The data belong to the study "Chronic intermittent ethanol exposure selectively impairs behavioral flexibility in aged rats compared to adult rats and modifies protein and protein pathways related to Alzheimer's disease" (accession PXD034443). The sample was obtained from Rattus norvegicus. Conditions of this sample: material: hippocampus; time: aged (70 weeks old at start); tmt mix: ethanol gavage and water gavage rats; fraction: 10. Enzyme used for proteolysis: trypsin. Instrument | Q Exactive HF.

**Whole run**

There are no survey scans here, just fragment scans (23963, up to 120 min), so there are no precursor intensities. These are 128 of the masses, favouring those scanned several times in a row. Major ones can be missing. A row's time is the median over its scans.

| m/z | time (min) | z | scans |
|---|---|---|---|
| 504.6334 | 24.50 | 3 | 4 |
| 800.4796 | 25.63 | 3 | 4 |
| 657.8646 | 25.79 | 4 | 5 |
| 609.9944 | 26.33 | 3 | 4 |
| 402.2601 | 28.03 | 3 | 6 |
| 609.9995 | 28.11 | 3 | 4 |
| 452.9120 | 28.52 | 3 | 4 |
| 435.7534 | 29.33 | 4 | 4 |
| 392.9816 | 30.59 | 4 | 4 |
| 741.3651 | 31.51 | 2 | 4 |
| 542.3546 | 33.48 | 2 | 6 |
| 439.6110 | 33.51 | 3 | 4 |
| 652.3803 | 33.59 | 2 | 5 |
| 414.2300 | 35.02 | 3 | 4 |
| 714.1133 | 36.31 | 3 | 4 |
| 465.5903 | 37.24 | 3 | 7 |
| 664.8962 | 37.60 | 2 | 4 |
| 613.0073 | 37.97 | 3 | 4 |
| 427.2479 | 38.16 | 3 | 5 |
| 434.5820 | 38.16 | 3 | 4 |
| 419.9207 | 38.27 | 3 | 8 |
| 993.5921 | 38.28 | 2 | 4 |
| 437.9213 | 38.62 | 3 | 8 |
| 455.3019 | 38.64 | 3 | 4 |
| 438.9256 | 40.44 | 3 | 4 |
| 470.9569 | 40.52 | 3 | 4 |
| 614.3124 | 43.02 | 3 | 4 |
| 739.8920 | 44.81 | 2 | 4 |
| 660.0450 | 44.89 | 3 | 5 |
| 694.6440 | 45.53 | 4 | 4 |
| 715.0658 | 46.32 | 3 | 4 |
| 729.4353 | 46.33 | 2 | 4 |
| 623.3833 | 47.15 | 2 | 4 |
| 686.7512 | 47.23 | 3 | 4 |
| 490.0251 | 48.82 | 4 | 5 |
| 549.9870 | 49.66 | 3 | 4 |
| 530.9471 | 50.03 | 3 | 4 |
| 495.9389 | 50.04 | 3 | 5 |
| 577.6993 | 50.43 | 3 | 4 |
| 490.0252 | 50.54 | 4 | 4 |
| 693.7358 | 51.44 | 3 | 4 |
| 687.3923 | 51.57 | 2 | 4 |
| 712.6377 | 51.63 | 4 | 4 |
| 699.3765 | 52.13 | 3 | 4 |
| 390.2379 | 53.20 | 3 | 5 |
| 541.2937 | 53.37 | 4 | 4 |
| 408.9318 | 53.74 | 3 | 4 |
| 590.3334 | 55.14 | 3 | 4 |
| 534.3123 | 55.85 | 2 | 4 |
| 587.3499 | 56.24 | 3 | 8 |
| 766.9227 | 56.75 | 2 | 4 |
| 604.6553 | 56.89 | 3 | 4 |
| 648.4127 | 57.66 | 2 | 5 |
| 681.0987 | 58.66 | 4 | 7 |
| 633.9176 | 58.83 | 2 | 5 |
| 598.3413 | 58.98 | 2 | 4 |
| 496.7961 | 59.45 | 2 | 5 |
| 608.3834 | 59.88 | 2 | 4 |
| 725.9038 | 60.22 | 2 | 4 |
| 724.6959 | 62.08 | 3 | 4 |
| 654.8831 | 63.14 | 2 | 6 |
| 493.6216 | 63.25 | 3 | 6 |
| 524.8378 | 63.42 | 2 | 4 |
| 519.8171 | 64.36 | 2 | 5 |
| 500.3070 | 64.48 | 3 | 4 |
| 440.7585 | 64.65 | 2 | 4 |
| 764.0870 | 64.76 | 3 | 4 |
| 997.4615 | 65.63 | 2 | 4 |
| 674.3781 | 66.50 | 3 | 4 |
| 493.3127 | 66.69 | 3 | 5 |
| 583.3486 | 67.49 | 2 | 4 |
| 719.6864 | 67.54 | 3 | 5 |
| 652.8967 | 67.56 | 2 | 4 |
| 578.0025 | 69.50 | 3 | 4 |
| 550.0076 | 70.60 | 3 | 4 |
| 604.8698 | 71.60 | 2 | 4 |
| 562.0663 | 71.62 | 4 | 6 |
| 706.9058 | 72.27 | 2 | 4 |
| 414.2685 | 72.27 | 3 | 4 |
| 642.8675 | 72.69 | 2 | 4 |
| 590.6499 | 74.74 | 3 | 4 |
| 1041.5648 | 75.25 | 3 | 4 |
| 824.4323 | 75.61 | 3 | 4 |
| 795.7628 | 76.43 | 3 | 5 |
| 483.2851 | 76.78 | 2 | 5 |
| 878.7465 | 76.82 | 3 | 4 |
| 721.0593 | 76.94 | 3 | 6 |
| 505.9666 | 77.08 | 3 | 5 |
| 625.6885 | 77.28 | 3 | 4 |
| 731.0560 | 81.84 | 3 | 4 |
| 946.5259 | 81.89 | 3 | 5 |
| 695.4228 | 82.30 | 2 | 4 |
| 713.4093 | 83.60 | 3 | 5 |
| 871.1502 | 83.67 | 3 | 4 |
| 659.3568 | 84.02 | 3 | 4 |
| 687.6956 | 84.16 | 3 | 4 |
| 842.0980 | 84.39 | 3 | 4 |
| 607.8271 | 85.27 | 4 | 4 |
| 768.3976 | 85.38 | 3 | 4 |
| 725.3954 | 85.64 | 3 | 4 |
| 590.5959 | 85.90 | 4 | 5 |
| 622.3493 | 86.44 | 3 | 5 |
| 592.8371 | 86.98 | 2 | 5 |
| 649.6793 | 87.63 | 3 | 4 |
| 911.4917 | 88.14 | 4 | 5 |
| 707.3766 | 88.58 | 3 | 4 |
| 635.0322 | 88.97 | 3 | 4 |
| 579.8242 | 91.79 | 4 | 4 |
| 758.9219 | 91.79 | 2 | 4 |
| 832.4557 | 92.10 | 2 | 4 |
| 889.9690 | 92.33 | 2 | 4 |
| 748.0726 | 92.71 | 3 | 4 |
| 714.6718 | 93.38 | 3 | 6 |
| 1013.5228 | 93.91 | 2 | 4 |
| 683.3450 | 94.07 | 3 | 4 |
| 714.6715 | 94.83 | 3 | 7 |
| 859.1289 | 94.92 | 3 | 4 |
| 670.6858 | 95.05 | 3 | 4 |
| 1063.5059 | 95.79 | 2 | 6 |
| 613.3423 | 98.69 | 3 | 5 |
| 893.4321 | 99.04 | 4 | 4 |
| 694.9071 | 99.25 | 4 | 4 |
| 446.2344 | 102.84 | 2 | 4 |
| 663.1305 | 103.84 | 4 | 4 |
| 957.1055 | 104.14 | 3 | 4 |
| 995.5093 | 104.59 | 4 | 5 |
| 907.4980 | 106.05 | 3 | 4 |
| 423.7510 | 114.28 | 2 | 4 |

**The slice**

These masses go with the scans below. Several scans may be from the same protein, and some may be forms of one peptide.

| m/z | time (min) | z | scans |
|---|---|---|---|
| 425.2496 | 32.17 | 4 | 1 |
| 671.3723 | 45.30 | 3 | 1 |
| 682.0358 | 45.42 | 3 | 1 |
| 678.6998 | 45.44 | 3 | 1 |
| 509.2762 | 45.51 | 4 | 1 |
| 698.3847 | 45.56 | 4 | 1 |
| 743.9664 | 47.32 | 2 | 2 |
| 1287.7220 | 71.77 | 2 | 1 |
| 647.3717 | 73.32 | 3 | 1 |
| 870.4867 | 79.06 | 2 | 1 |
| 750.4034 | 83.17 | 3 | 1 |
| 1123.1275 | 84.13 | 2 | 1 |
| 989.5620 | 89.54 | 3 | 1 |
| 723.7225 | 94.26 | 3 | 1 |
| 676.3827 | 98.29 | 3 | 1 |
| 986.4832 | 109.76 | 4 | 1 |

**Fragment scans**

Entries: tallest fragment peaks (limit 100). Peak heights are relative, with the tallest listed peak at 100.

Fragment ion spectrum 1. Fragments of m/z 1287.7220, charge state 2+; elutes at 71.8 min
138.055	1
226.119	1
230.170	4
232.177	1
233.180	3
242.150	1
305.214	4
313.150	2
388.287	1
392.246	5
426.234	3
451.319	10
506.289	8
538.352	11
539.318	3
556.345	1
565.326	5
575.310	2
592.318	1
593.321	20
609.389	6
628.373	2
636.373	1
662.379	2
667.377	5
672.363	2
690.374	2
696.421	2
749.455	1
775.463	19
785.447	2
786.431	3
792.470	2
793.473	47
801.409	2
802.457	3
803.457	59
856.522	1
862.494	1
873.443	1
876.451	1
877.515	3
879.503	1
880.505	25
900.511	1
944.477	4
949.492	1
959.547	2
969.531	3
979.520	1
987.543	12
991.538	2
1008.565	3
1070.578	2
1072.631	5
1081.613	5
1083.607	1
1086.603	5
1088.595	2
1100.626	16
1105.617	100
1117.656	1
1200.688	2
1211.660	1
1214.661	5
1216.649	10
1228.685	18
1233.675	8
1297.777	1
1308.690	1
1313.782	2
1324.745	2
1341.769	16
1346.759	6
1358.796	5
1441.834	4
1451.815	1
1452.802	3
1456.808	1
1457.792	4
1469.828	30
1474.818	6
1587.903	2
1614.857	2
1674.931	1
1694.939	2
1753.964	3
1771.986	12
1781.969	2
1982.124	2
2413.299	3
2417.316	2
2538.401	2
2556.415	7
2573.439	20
Annotated peaks: 1105.617 (y8) | 803.457 (b5) | 793.473 (y5) | 1469.828 (b11) | 880.505 (y6) | 593.321 (b3) | 775.463 (y5-H2O) | 1228.685 (b9) | 1100.626 (b8) | 1341.769 (b10) | 1771.986 (y14) | 987.543 (b7) | 538.352 (y2) | 451.319 (y1) | 1216.649 (y9-NH3) | 506.289 (b2) | 1233.675 (y9) | 1346.759 (y10) | 609.389 (y3) | 1474.818 (y11) | 667.377 (internal PSIQLQ) | 565.326 (a3) | 392.246 (b1) | 1072.631 (a8) | 1441.834 (a11) | 1457.792 (y11-NH3) | 305.214 (tag ion) | 1452.802 (b11-NH3) | 426.234 (internal PSIQ) | 1008.565 (y7) | 1753.964 (y14-H2O) | 969.531 (b7-H2O) | 539.318 (internal PSIQL) | 786.431 (b5-NH3) | 1694.939 (b13) | 690.374 (b4) | 959.547 (a7) | 672.363 (b4-H2O) | 1781.969 (b14) | 575.310 (b3-H2O) | 1587.903 (y12) | 696.421 (y4) | 1088.595 (y8-NH3) | 991.538 (y7-NH3) | 1982.124 (y16) | 1200.688 (a9) | 1313.782 (a10) | 785.447 (b5-H2O) | 313.150 (internal PQS) | 662.379 (a4) | 1324.745 (b10-NH3) | 862.494 (y6-H2O) | 1451.815 (b11-H2O) | 1456.808 (y11-H2O) | 226.119 (internal QP) | 242.150 (internal IQ) | 1674.931 (y13) | 900.511 (b6) | 636.373 (internal PLPSIQ) | 1083.607 (b8-NH3) | 1211.660 (b9-NH3)
Assignment: (tmtpro)-SNSPLPSIQLQPQSPSASK(tmtpro) (confidence 99%)
Source protein: Protocadherin 1 (Pcdh1, A0A8I5XVV3)

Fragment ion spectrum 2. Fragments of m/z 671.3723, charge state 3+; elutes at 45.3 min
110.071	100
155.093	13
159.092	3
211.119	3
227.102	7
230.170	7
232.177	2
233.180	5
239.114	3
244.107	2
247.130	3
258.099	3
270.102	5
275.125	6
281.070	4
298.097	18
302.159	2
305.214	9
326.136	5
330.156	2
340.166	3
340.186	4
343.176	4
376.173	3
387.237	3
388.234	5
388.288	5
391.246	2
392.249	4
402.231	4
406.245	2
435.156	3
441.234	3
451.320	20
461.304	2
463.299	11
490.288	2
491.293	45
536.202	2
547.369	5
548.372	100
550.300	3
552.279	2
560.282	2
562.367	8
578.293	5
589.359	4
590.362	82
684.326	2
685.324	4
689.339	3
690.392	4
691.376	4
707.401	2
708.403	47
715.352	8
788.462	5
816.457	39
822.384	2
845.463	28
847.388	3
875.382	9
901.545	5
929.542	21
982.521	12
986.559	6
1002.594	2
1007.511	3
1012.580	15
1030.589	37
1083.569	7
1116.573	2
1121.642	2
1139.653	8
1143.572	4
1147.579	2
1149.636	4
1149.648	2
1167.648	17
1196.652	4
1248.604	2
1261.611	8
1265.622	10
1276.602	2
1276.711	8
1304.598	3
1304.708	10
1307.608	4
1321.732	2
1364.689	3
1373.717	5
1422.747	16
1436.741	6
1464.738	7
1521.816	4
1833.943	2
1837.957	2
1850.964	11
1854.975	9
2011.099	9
Annotated peaks: 110.071 (immonium H) | 548.372 (y2) | 590.362 (b2) | 708.403 (y3) | 491.293 (b1) | 816.457 (b4) | 1030.589 (b6) | 845.463 (y4) | 929.542 (b5) | 451.320 (y1) | 298.097 (internal HC(cam)) | 1167.648 (b7) | 1422.747 (y9) | 1012.580 (b6-H2O) | 982.521 (y5) | 463.299 (a1) | 1304.708 (b8) | 305.214 (tag ion) | 1139.653 (a7) | 715.352 (internal PEITHH) | 562.367 (a2) | 1276.711 (a8) | 227.102 (internal PE) | 1464.738 (b9) | 1083.569 (y6) | 275.125 (internal HH) | 1436.741 (a9) | 788.462 (a4) | 901.545 (a5) | 578.293 (internal PEITH) | 270.102 (internal HC(cam)-CO) | 691.376 (y3-NH3) | 1149.636 (b7-H2O) | 1196.652 (y7) | 340.186 (internal PEI) | 1521.816 (y10) | 690.392 (y3-H2O) | 441.234 (internal PEIT) | 247.130 (internal HH-CO) | 211.119 (internal TH-CO) | 376.173 (internal THH) | 159.092 (immonium W) | 239.114 (internal TH) | 435.156 (internal HHC(cam)) | 1002.594 (a6) | 536.202 (internal THHC(cam))
Assignment: (tmtpro)-WVPEITHHC(cam)PK(tmtpro) (confidence 99%)
Source protein: Cell division control protein 42 homolog (Cdc42, Q8CFN2)

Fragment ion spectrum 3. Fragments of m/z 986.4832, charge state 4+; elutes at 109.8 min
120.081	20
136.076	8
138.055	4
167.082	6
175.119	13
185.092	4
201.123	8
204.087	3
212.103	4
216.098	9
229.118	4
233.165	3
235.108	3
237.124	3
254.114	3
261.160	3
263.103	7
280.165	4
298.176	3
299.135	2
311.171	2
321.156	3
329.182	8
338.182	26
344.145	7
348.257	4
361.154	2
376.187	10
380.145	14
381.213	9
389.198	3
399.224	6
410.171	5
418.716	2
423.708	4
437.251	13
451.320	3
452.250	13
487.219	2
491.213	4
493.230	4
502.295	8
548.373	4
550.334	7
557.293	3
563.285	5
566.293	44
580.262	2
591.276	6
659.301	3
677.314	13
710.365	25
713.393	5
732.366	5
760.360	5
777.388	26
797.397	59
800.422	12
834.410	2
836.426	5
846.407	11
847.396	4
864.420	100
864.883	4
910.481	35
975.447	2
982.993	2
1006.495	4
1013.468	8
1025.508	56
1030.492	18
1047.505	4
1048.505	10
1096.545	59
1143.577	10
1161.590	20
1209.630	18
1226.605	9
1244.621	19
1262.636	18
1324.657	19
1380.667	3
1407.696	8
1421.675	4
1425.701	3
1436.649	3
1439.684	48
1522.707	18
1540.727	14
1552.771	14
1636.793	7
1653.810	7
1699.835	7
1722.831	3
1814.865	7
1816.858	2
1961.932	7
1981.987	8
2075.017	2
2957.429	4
Annotated peaks: 864.420 (b5) | 797.397 (y6) | 1096.545 (y9) | 1025.508 (y8) | 1439.684 (y12) | 566.293 (b2) | 910.481 (y7) | 338.182 (y2) | 777.388 (b4) | 710.365 (y5) | 120.081 (immonium F) | 1161.590 (b8) | 1244.621 (b9-H2O) | 1324.657 (y11) | 1209.630 (y10) | 1030.492 (b7-H2O) | 1522.707 (b11-H2O) | 1262.636 (b9) | 1552.771 (y13) | 1540.727 (b11) | 380.145 (internal TYD) | 175.119 (y1) | 677.314 (internal PSITYD) | 437.251 (y3) | 452.250 (b1) | 800.422 (b5-CH4SO) | 846.407 (b5-H2O) | 1048.505 (b7) | 376.187 (internal LFD) | 1143.577 (b8-H2O) | 216.098 (internal SQ) | 1981.987 (b15) | 136.076 (immonium Y) | 201.123 (internal SI) | 502.295 (b2-CH4SO) | 329.182 (internal ISQ) | 1407.696 (b10-H2O) | 550.334 (y4) | 1961.932 (y16) | 1653.810 (b12) | 1636.793 (b12-NH3) | 344.145 (internal IDD) | 1814.865 (y15) | 263.103 (internal FD) | 1699.835 (y14) | 167.082 (internal SP-H2O) | 399.224 (internal PSIT) | 410.171 (internal FDF) | 836.426 (a5) | 760.360 (b4-NH3) | 713.393 (b4-CH4SO) | 185.092 (internal SP) | 212.103 (internal NP) | 280.165 (internal PSI-H2O) | 1421.675 (y12-H2O) | 491.213 (internal DFID) | 847.396 (b5-NH3) | 493.230 (internal ITYD) | 229.118 (internal DI) | 233.165 (internal LF-CO) | 298.176 (internal PSI) | 235.108 (internal FD-CO) | 321.156 (y2-NH3) | 1425.701 (b10) | 1722.831 (b13-H2O) | 261.160 (internal LF) | 361.154 (internal LSC(cam)) | 311.171 (internal ISQ-H2O) | 2075.017 (y17) | 299.135 (internal PNS)
Assignment: (tmtpro)-M(ox)NPNSPSITYDISQLFDFIDDLADLSC(cam)LVYR (confidence 99%)
Source protein: Enhancer of rudimentary homolog (Erh, A0A8I6GLN9)

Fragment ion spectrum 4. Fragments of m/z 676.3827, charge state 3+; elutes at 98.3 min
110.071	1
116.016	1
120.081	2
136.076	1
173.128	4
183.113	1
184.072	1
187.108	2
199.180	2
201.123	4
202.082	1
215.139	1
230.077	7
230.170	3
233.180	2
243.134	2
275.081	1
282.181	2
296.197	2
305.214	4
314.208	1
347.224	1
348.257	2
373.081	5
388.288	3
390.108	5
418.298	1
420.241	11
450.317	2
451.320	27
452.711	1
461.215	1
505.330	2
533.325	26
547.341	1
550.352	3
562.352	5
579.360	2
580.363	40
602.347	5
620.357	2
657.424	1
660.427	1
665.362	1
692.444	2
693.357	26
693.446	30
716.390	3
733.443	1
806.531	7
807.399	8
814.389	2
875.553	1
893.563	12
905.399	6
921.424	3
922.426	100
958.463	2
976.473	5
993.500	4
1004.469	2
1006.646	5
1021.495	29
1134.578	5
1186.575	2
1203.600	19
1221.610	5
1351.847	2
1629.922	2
Annotated peaks: 922.426 (b5) | 580.363 (y2) | 693.446 (y3) | 1021.495 (b6) | 451.320 (y1) | 693.357 (b3) | 533.325 (b2) | 1203.600 (b8-H2O) | 893.563 (y5) | 420.241 (b1) | 807.399 (b4) | 230.077 (internal ND) | 806.531 (y4) | 905.399 (b5-NH3) | 562.352 (y2-H2O) | 390.108 (internal C(cam)ND) | 1134.578 (b7) | 1221.610 (b8) | 1006.646 (y6) | 993.500 (a6) | 305.214 (tag ion) | 201.123 (internal LS) | 173.128 (internal LS-CO) | 505.330 (a2) | 1004.469 (b6-NH3) | 243.134 (internal LE) | 296.197 (internal LSL-H2O) | 875.553 (y5-H2O) | 215.139 (internal LE-CO) | 275.081 (internal C(cam)N) | 202.082 (internal ND-CO) | 665.362 (a3) | 314.208 (internal LSL) | 183.113 (internal LS-H2O) | 347.224 (y3 2+)
Assignment: (tmtpro)-DIC(cam)NDVLSLLEK(tmtpro) (confidence 99%)
Source protein: 14-3-3 protein zeta/delta (Ywhaz, P63102)

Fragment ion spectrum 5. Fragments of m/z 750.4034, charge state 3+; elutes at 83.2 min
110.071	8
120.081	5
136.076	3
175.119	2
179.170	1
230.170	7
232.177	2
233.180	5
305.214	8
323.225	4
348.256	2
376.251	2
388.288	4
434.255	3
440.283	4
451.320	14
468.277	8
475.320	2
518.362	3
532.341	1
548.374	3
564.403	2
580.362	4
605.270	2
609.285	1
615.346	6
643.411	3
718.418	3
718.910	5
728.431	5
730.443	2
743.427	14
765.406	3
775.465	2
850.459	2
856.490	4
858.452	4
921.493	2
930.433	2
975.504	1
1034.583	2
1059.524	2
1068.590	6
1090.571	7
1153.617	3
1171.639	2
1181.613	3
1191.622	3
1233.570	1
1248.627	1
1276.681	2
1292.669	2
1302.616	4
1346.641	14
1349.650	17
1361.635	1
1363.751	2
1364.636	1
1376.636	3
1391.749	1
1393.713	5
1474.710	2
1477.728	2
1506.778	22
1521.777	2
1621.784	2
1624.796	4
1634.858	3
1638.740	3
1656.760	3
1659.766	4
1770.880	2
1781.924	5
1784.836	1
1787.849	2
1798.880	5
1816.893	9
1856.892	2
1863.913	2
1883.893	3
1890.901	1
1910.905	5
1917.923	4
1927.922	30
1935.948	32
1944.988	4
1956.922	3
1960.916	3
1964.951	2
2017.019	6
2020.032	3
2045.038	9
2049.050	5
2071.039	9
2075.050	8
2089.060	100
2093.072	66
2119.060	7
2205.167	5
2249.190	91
Annotated peaks: none
Assignment: no peptide assigned

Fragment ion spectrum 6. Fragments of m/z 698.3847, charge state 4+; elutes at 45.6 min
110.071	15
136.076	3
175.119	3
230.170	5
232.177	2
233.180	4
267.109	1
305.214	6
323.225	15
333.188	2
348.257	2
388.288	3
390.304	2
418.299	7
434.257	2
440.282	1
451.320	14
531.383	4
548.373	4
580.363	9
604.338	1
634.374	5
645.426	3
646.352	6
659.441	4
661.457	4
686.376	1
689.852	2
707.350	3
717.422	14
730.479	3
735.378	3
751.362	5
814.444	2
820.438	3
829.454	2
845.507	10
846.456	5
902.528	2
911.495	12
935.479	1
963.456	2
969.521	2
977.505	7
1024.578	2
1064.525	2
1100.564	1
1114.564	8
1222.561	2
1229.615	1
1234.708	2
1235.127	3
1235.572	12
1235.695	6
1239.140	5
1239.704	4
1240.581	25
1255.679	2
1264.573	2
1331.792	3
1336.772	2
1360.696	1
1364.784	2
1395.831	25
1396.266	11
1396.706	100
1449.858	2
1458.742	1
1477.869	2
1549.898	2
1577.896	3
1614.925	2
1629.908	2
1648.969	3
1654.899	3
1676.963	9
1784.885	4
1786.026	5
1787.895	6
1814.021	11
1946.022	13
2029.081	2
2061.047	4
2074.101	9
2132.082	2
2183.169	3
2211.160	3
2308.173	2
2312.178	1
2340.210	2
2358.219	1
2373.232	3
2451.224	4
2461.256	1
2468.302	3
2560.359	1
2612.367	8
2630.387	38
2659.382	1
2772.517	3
Annotated peaks: 451.320 (y1) | 580.363 (y2) | 418.299 (b1) | 305.214 (tag ion) | 1784.885 (b12) | 2373.232 (y17) | 2211.160 (b16) | 2183.169 (a16) | 390.304 (a1) | 2340.210 (b17)
Assignment: (tmtpro)-IETELRDIC(cam)NDVLSLLEK(tmtpro) plus a sodium ion in place of a proton (+21.982 Da), site not determined (confidence 30%); or something else (confidence 70%)
Source protein: 14-3-3 protein zeta/delta (Ywhaz, P63102), if the peptide is right

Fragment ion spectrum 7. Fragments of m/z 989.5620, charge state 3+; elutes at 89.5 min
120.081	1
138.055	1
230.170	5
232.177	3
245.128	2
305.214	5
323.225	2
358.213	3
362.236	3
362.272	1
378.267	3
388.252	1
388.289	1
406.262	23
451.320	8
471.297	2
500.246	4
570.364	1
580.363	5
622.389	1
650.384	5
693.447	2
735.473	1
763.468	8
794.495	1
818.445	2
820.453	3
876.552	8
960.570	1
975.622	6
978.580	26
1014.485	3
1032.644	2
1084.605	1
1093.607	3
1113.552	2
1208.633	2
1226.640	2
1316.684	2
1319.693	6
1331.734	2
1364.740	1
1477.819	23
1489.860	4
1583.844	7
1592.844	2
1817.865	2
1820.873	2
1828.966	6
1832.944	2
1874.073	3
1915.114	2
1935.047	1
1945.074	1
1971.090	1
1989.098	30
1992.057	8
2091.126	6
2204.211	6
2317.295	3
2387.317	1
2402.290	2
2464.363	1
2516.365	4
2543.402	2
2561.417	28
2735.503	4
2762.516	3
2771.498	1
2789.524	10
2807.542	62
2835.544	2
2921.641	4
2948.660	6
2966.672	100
Annotated peaks: 2966.672 (p) | 1989.098 (b15) | 2561.417 (y20) | 978.580 (y6) | 406.262 (b1) | 1477.819 (y10) | 763.468 (b4) | 876.552 (b5) | 451.320 (y1) | 1992.057 (y15) | 975.622 (b6) | 2091.126 (y16) | 2204.211 (y17) | 650.384 (b3) | 580.363 (y2) | 305.214 (tag ion) | 1489.860 (b11) | 2516.365 (b20) | 500.246 (internal DLRD) | 2317.295 (y18) | 378.267 (a1) | 1874.073 (b14) | 358.213 (internal PFL) | 1093.607 (y7) | 2543.402 (y20-H2O) | 471.297 (internal PFLL) | 245.128 (internal PF) | 693.447 (y3) | 1592.844 (y11) | 1032.644 (b7) | 1208.633 (y8) | 794.495 (y4) | 735.473 (a4) | 1971.090 (b15-H2O) | 120.081 (immonium F) | 960.570 (y6-H2O) | 2464.363 (y19) | 622.389 (a3) | 1364.740 (y9) | 570.364 (internal PFLLV) | 1935.047 (y14) | 2387.317 (b19)
Assignment: (tmtpro)-TPFLLVGTQIDLRDDPSTIEK(tmtpro) (confidence 99%)
Source protein: Cell division control protein 42 homolog (Cdc42, Q8CFN2)

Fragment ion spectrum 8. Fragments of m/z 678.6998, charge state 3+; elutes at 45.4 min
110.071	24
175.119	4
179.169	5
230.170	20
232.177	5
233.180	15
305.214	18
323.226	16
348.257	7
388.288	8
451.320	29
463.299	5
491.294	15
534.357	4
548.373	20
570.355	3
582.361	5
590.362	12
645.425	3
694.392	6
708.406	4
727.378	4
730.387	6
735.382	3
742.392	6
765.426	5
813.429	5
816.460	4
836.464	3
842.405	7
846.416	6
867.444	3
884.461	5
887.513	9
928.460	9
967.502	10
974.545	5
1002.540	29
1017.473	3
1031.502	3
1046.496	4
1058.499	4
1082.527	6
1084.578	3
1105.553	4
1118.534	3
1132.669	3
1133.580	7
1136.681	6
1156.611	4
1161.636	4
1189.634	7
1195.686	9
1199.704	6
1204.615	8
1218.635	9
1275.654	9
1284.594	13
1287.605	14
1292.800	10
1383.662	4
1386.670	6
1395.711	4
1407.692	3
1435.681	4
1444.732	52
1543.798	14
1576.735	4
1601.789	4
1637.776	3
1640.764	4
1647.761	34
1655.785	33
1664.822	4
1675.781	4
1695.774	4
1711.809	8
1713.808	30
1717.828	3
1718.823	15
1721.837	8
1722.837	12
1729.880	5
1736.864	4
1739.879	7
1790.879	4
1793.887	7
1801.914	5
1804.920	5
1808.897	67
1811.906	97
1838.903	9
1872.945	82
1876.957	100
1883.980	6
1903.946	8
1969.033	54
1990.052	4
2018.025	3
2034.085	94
Annotated peaks: none
Assignment: no confident match

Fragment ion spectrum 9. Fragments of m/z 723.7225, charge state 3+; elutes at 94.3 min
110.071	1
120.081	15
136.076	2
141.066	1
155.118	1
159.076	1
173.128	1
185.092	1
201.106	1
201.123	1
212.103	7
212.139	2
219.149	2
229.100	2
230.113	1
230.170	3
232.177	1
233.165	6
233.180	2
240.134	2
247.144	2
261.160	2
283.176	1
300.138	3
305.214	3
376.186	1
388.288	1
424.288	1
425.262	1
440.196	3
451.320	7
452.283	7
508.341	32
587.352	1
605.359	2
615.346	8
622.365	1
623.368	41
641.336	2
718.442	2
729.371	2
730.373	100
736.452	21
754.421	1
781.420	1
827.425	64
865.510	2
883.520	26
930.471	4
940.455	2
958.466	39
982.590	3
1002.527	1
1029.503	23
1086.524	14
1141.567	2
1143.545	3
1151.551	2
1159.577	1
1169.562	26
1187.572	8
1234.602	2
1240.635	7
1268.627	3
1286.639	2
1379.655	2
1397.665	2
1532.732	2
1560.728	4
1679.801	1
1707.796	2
Annotated peaks: 730.373 (b3) | 827.425 (b4) | 623.368 (y3) | 958.466 (b5) | 508.341 (y2) | 1169.562 (b8-H2O) | 883.520 (y5) | 1029.503 (b6) | 736.452 (y4) | 120.081 (immonium F) | 1086.524 (b7) | 1187.572 (b8) | 615.346 (b2) | 451.320 (y1) | 212.103 (internal AGT-H2O) | 452.283 (b1) | 233.165 (internal FL-CO) | 930.471 (a5) | 305.214 (tag ion) | 300.138 (internal PMA) | 982.590 (y6) | 1268.627 (b9-H2O) | 605.359 (y3-H2O) | 219.149 (internal VF-CO) | 136.076 (immonium Y) | 940.455 (b5-H2O) | 1286.639 (b9) | 229.100 (internal PM) | 261.160 (internal FL) | 247.144 (internal VF) | 865.510 (y5-H2O) | 718.442 (y4-H2O) | 1159.577 (a8) | 201.106 (internal PM-CO) | 159.076 (internal GT) | 376.186 (internal FLD) | 201.123 (internal TV) | 424.288 (a1) | 173.128 (internal TV-CO) | 141.066 (internal GT-H2O) | 230.113 (internal AGT) | 587.352 (a2)
Assignment: (tmtpro)-FYDPMAGTVFLDGK(tmtpro) (confidence 99%)
Source protein: P-type phospholipid transporter (Abcb1a, A0A9K3Y745)

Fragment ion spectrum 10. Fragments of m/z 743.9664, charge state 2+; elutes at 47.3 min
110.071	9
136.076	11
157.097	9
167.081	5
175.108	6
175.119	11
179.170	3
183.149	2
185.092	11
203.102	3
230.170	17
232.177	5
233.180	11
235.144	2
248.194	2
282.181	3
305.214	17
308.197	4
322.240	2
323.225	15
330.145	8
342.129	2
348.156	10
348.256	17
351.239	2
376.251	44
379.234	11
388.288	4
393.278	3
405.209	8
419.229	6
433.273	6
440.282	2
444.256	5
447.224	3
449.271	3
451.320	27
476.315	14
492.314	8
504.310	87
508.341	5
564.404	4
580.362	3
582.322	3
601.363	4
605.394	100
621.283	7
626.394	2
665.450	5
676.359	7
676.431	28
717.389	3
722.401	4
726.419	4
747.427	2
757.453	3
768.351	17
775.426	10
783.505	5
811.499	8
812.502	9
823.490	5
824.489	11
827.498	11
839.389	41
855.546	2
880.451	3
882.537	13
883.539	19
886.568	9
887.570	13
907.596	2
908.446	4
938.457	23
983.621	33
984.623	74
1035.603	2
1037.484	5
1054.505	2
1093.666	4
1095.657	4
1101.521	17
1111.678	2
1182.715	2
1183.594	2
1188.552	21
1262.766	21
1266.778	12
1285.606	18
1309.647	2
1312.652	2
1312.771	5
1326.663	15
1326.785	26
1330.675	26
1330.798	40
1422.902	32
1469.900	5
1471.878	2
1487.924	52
Annotated peaks: 605.394 (y3) | 504.310 (b2) | 376.251 (b1) | 983.621 (y7) | 676.431 (y4) | 451.320 (y1) | 305.214 (tag ion) | 348.256 (a1) | 476.315 (a2) | 882.537 (b6) | 379.234 (internal PPLA) | 886.568 (y6) | 492.314 (y7 2+) | 811.499 (b5) | 783.505 (a5) | 508.341 (y2) | 601.363 (b3) | 308.197 (internal PPL) | 282.181 (internal PLA) | 1111.678 (y8)
Assignment: (tmtpro)-AQPPLAPGK(tmtpro) (confidence 99%)
Source protein: AT-rich interaction domain 1B (Arid1b, A0ABK0M6J6)

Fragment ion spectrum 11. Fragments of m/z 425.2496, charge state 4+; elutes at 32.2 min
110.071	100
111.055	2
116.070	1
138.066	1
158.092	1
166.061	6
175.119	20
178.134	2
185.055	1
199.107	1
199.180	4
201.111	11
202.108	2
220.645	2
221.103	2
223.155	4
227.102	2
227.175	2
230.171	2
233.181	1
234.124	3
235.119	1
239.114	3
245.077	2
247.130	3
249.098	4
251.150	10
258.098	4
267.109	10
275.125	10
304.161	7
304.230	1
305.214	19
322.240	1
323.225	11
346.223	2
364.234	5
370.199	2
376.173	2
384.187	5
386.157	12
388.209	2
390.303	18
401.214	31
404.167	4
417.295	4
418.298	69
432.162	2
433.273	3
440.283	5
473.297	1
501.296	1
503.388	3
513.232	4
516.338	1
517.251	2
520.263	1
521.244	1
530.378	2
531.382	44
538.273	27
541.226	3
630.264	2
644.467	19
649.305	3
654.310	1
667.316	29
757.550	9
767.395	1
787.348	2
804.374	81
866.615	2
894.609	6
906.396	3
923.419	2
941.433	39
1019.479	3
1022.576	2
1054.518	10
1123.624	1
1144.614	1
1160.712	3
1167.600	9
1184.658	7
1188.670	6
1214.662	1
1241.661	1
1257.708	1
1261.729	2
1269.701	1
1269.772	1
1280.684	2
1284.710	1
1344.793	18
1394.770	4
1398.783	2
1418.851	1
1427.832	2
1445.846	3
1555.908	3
Annotated peaks: 110.071 (immonium H) | 804.374 (y6) | 418.298 (b1) | 531.382 (b2) | 941.433 (y7) | 401.214 (y3) | 667.316 (y5) | 538.273 (y4) | 175.119 (y1) | 644.467 (b3) | 305.214 (tag ion) | 390.303 (a1) | 386.157 (internal HHE-H2O) | 201.111 (y3 2+) | 251.150 (internal LH) | 267.109 (internal HE) | 275.125 (internal HH) | 1054.518 (y8) | 757.550 (b4) | 1167.600 (y9) | 304.161 (y2) | 894.609 (b5) | 384.187 (y3-NH3) | 364.234 (internal LLH) | 199.180 (internal IL-CO) | 249.098 (internal HE-H2O) | 404.167 (internal HHE) | 223.155 (internal LH-CO) | 239.114 (internal HE-CO) | 503.388 (a2) | 247.130 (internal HH-CO) | 541.226 (internal HHEH) | 1160.712 (b7) | 649.305 (y5-H2O) | 1280.684 (y10) | 388.209 (internal LHH) | 227.102 (internal PE) | 787.348 (y6-NH3) | 227.175 (internal IL) | 923.419 (y7-H2O) | 517.251 (internal LHHE) | 866.615 (a5) | 501.296 (internal LLHH) | 158.092 (y1-NH3) | 235.119 (internal HP) | 521.244 (y4-NH3) | 516.338 (b6 2+) | 199.107 (internal PE-CO) | 520.263 (y4-H2O)
Assignment: (tmtpro)-LILLHHEHPER (confidence 99%)
Source protein: AT-rich interaction domain 1B (Arid1b, A0ABK0M6J6)

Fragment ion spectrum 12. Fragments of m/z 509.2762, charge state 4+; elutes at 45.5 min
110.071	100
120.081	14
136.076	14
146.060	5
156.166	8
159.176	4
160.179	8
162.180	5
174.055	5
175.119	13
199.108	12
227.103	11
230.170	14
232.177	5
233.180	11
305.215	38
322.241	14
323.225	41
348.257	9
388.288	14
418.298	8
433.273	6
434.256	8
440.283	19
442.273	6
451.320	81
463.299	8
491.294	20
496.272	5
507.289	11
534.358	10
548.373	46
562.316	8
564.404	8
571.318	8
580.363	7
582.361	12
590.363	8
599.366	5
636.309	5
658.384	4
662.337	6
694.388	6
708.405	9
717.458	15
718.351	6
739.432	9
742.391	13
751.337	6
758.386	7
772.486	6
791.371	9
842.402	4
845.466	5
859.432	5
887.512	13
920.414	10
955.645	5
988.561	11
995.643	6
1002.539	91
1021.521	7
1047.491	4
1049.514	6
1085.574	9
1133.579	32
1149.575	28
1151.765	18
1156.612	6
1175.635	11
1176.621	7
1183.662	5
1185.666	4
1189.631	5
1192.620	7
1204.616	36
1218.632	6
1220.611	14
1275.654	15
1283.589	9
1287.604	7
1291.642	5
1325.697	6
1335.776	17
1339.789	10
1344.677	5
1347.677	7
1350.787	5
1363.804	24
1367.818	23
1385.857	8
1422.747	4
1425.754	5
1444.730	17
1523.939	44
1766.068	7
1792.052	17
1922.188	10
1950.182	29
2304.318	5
Against scan 2, the neutral mass is about 21.98 Da heavier. Recurring here: that scan's b1, b2, y1, y2, y3 and y4. Moved by the same mass: scan 2's b7 to 1189.631, y9 to 1444.730.
Annotated peaks: 110.071 (immonium H) | 451.320 (y1) | 548.373 (y2) | 305.215 (tag ion) | 491.294 (b1) | 1444.730 (y9) | 708.405 (y3) | 590.363 (b2) | 463.299 (a1) | 1347.677 (y8) | 845.466 (y4) | 1189.631 (b7)
Assignment: (tmtpro)-WVPEITHHC(cam)PK(tmtpro) plus a sodium ion in place of a proton (+21.982 Da), site not determined (confidence 90%)
Source protein: Cell division control protein 42 homolog (Cdc42, Q8CFN2)

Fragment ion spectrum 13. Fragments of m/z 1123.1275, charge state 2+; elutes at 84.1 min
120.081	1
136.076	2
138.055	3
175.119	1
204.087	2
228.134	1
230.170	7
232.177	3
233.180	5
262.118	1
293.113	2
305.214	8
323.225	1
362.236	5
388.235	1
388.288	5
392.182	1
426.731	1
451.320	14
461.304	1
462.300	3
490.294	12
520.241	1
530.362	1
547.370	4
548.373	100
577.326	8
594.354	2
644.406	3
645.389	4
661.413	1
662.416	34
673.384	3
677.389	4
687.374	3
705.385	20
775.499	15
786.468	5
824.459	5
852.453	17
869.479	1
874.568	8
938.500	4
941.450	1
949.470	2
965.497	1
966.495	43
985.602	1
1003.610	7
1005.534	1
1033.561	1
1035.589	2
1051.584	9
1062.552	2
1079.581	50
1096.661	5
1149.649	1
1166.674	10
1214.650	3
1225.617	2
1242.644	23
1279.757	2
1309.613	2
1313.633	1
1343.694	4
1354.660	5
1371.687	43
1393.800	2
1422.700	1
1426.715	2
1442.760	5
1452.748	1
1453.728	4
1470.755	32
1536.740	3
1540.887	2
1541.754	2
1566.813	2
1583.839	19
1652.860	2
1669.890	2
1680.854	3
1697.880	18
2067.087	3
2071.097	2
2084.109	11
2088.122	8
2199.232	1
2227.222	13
Annotated peaks: 548.373 (y2) | 1079.581 (b7) | 1371.687 (b9) | 966.495 (b6) | 662.416 (y3) | 1470.755 (b10) | 1242.644 (b8) | 705.385 (b4) | 1583.839 (b11) | 1697.880 (b12) | 852.453 (b5) | 775.499 (y4) | 451.320 (y1) | 490.294 (b2) | 1166.674 (y7) | 1051.584 (a7) | 577.326 (b3) | 874.568 (y5) | 305.214 (tag ion) | 1003.610 (y6) | 1354.660 (b9-NH3) | 362.236 (b1) | 1442.760 (a10) | 824.459 (a5) | 677.389 (a4) | 938.500 (a6) | 1453.728 (b10-NH3) | 645.389 (y3-NH3) | 1343.694 (a9) | 644.406 (y3-H2O) | 1680.854 (b12-NH3) | 1214.650 (a8) | 462.300 (a2) | 687.374 (b4-H2O) | 1669.890 (a12) | 1279.757 (y8) | 1393.800 (y9) | 949.470 (b6-NH3) | 1566.813 (b11-NH3) | 136.076 (immonium Y) | 293.113 (internal YE) | 1225.617 (b8-NH3) | 1062.552 (b7-NH3) | 120.081 (immonium F) | 1452.748 (b10-H2O) | 262.118 (internal FN) | 530.362 (y2-H2O) | 985.602 (y6-H2O) | 1149.649 (y7-NH3) | 869.479 (y12-H2O 2+) | 520.241 (internal NIYE) | 228.134 (internal NI) | 392.182 (internal YEV)
Assignment: (tmtpro)-GQSQFNIYEVINPK(tmtpro) (confidence 99%)
Source protein: Copine-5 (Cpne5, A0A8I6A0U5)

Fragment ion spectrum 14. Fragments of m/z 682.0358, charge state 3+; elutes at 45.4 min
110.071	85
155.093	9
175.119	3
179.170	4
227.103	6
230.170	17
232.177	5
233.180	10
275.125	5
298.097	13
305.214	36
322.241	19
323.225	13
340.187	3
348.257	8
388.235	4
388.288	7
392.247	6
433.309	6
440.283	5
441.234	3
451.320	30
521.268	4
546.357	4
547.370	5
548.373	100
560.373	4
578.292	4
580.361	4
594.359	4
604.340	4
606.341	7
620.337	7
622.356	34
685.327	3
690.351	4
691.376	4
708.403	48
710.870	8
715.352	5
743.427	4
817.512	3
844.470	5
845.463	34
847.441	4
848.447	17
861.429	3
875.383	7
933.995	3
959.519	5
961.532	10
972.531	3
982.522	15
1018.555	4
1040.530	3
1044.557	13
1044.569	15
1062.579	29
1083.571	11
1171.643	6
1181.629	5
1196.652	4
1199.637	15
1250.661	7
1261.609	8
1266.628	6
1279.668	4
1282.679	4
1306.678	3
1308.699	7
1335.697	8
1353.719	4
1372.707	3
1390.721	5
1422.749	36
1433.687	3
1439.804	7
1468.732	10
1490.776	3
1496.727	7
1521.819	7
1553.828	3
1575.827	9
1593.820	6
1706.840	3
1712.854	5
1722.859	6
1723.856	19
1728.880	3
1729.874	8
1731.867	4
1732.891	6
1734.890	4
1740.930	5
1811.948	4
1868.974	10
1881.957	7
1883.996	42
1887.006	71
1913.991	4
Compared with scan 2, the neutral mass is about 31.99 Da heavier. Recurring here: that scan's y2, y3, y4, y5, y6, y7, y9 and y10. Shifted by that mass: that scan's b2 to 622.356, b4 to 848.447, b5 to 961.532, b6 to 1062.579, b7 to 1199.637.
Annotated peaks: 548.373 (y2) | 110.071 (immonium H) | 708.403 (y3) | 305.214 (tag ion) | 1422.749 (y9) | 622.356 (b2) | 845.463 (y4) | 451.320 (y1) | 1062.579 (b6) | 848.447 (b4) | 982.522 (y5) | 1044.569 (b6-H2O) | 1199.637 (b7) | 298.097 (internal HC(cam)) | 1083.571 (y6) | 961.532 (b5) | 1468.732 (a9) | 1521.819 (y10) | 1496.727 (b9) | 227.103 (internal PE) | 1171.643 (a7) | 433.309 (y1-H2O) | 1181.629 (b7-H2O) | 275.125 (internal HH) | 715.352 (internal PEITHH) | 594.359 (a2) | 604.340 (b2-H2O) | 1196.652 (y7) | 578.292 (internal PEITH) | 691.376 (y3-NH3) | 340.187 (internal PEI) | 441.234 (internal PEIT)
Assignment: (tmtpro)-W(diox)VPEITHHC(cam)PK(tmtpro) (confidence 90%)
Source protein: Cell division control protein 42 homolog (Cdc42, Q8CFN2)

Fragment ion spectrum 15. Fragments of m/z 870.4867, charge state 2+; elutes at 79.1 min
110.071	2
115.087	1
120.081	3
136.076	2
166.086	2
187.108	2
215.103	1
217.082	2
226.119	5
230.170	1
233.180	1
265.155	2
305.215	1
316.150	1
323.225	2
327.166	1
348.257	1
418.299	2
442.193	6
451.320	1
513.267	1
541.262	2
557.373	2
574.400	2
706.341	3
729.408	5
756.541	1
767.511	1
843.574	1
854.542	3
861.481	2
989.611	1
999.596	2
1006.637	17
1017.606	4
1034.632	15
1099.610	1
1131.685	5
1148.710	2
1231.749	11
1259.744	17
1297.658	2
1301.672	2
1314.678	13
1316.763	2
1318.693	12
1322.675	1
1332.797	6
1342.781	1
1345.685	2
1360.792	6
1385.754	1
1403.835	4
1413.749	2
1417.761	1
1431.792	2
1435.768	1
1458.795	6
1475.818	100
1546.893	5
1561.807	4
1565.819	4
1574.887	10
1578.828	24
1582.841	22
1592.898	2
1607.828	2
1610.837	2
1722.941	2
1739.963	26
Annotated peaks: 1475.818 (b10) | 1739.963 (p) | 1006.637 (a6) | 1259.744 (b8) | 1034.632 (b6) | 1231.749 (a8) | 1574.887 (b11) | 442.193 (internal PQTD) | 1332.797 (a9) | 1360.792 (b9) | 1458.795 (b10-NH3) | 1131.685 (b7) | 226.119 (internal PQ) | 1546.893 (a11) | 729.408 (b10-H2O 2+) | 1017.606 (b6-NH3) | 706.341 (y6) | 120.081 (immonium F) | 854.542 (b5-NH3) | 187.108 (internal DV-CO) | 136.076 (immonium Y) | 265.155 (y2) | 166.086 (y1) | 861.481 (p-H2O 2+) | 574.400 (b2) | 541.262 (internal PQTDV) | 217.082 (internal TD) | 418.299 (b1) | 557.373 (b2-NH3) | 327.166 (internal PQT) | 305.215 (tag ion) | 1342.781 (b9-H2O) | 1322.675 (y11) | 215.103 (internal DV) | 316.150 (internal TDV) | 767.511 (b4-NH3)
Assignment: (tmtpro)-LRPLSYPQTDVF (confidence 99%)
Source protein: Cell division control protein 42 homolog (Cdc42, Q8CFN2) (or a close relative)

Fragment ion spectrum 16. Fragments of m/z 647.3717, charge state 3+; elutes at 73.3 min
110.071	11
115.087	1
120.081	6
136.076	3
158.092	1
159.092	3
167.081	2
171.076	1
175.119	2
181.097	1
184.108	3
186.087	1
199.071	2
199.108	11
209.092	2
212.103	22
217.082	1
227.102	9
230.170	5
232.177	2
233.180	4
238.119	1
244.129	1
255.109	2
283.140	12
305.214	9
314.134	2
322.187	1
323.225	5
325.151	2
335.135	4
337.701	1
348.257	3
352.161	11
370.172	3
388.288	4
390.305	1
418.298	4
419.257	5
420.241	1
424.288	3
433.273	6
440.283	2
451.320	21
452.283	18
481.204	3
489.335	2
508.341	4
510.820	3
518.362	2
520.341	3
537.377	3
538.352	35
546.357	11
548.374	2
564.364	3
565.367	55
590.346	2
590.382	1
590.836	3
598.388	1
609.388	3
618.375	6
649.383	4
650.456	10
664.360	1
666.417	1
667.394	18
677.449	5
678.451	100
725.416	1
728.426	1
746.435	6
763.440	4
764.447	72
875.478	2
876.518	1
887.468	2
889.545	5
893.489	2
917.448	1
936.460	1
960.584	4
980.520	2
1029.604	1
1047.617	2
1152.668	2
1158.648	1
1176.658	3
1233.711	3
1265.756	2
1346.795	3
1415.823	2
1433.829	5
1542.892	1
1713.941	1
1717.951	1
Annotated peaks: 678.451 (b3) | 764.447 (y4) | 565.367 (b2) | 538.352 (y2) | 212.103 (internal PN) | 451.320 (y1) | 667.394 (y3) | 452.283 (b1) | 283.140 (internal PNA) | 199.108 (internal Q(deam)P-CO) | 650.456 (a3) | 227.102 (internal Q(deam)P) | 305.214 (tag ion) | 120.081 (immonium F) | 746.435 (y4-H2O) | 889.545 (b5) | 960.584 (b6) | 649.383 (y3-H2O) | 520.341 (y2-H2O) | 184.108 (internal PN-CO) | 1176.658 (b8) | 537.377 (a2) | 370.172 (internal PNAS) | 424.288 (a1) | 980.520 (y6) | 199.071 (internal SQ(deam)-H2O) | 314.134 (internal SQ(deam)P) | 893.489 (y5) | 1047.617 (b7) | 875.478 (y5-H2O) | 217.082 (internal SQ(deam)) | 1029.604 (b7-H2O) | 186.087 (internal NA) | 158.092 (internal NA-CO) | 1158.648 (b8-H2O)
Assignment: (tmtpro)-FLIPNASQ(deam)PESK(tmtpro) (confidence 99%)
Source protein: 14-3-3 protein zeta/delta (Ywhaz, P63102)

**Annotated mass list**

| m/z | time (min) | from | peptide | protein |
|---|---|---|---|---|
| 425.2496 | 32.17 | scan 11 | (tmtpro)-LILLHHEHPER | Arid1b |
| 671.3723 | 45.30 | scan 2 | (tmtpro)-WVPEITHHC(cam)PK(tmtpro) | Cdc42 |
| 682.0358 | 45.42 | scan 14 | (tmtpro)-W(diox)VPEITHHC(cam)PK(tmtpro) | Cdc42 |
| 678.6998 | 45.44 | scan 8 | unassigned | - |
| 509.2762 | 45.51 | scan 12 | (tmtpro)-WVPEITHHC(cam)PK(tmtpro) plus a sodium ion in place of a proton (+21.982 Da), site not determined | Cdc42 |
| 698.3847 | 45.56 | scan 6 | (tmtpro)-IETELRDIC(cam)NDVLSLLEK(tmtpro) with a sodium ion in place of a proton (+21.982 Da); the site is not settled (only a guess) | Ywhaz, if the peptide is right |
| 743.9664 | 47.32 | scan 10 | (tmtpro)-AQPPLAPGK(tmtpro) | Arid1b |
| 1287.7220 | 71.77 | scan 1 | (tmtpro)-SNSPLPSIQLQPQSPSASK(tmtpro) | Pcdh1 |
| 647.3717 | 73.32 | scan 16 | (tmtpro)-FLIPNASQ(deam)PESK(tmtpro) | Ywhaz |
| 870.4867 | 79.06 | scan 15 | (tmtpro)-LRPLSYPQTDVF | Cdc42 (or a close relative) |
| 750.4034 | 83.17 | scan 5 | unassigned | - |
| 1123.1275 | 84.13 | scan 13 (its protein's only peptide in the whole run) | (tmtpro)-GQSQFNIYEVINPK(tmtpro) | Cpne5 (rests on one peptide) |
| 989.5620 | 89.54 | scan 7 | (tmtpro)-TPFLLVGTQIDLRDDPSTIEK(tmtpro) | Cdc42 |
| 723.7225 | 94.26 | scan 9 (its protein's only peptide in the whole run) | (tmtpro)-FYDPMAGTVFLDGK(tmtpro) | Abcb1a (rests on one peptide) |
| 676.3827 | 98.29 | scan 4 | (tmtpro)-DIC(cam)NDVLSLLEK(tmtpro) | Ywhaz |
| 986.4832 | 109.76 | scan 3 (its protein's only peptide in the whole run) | (tmtpro)-M(ox)NPNSPSITYDISQLFDFIDDLADLSC(cam)LVYR | Erh (rests on one peptide) |

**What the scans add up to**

- Scans 2, 7, 12, 14 and 15: 3 peptides of Cell division control protein 42 homolog (Cdc42, Q8CFN2). These scans cover residues 67-78 and 97-128 of its 191 residues. 1 of the peptides could also come from a close relative.
- Scans 4 and 16: 2 peptides of 14-3-3 protein zeta/delta (Ywhaz, P63102). These scans cover residues 92-115 of its 245 residues. Scan 6 may belong here too.
- Scans 10 and 11: 2 peptides of AT-rich interaction domain 1B (Arid1b, A0ABK0M6J6). These scans cover residues 716-724 and 2104-2114 of its 2375 residues.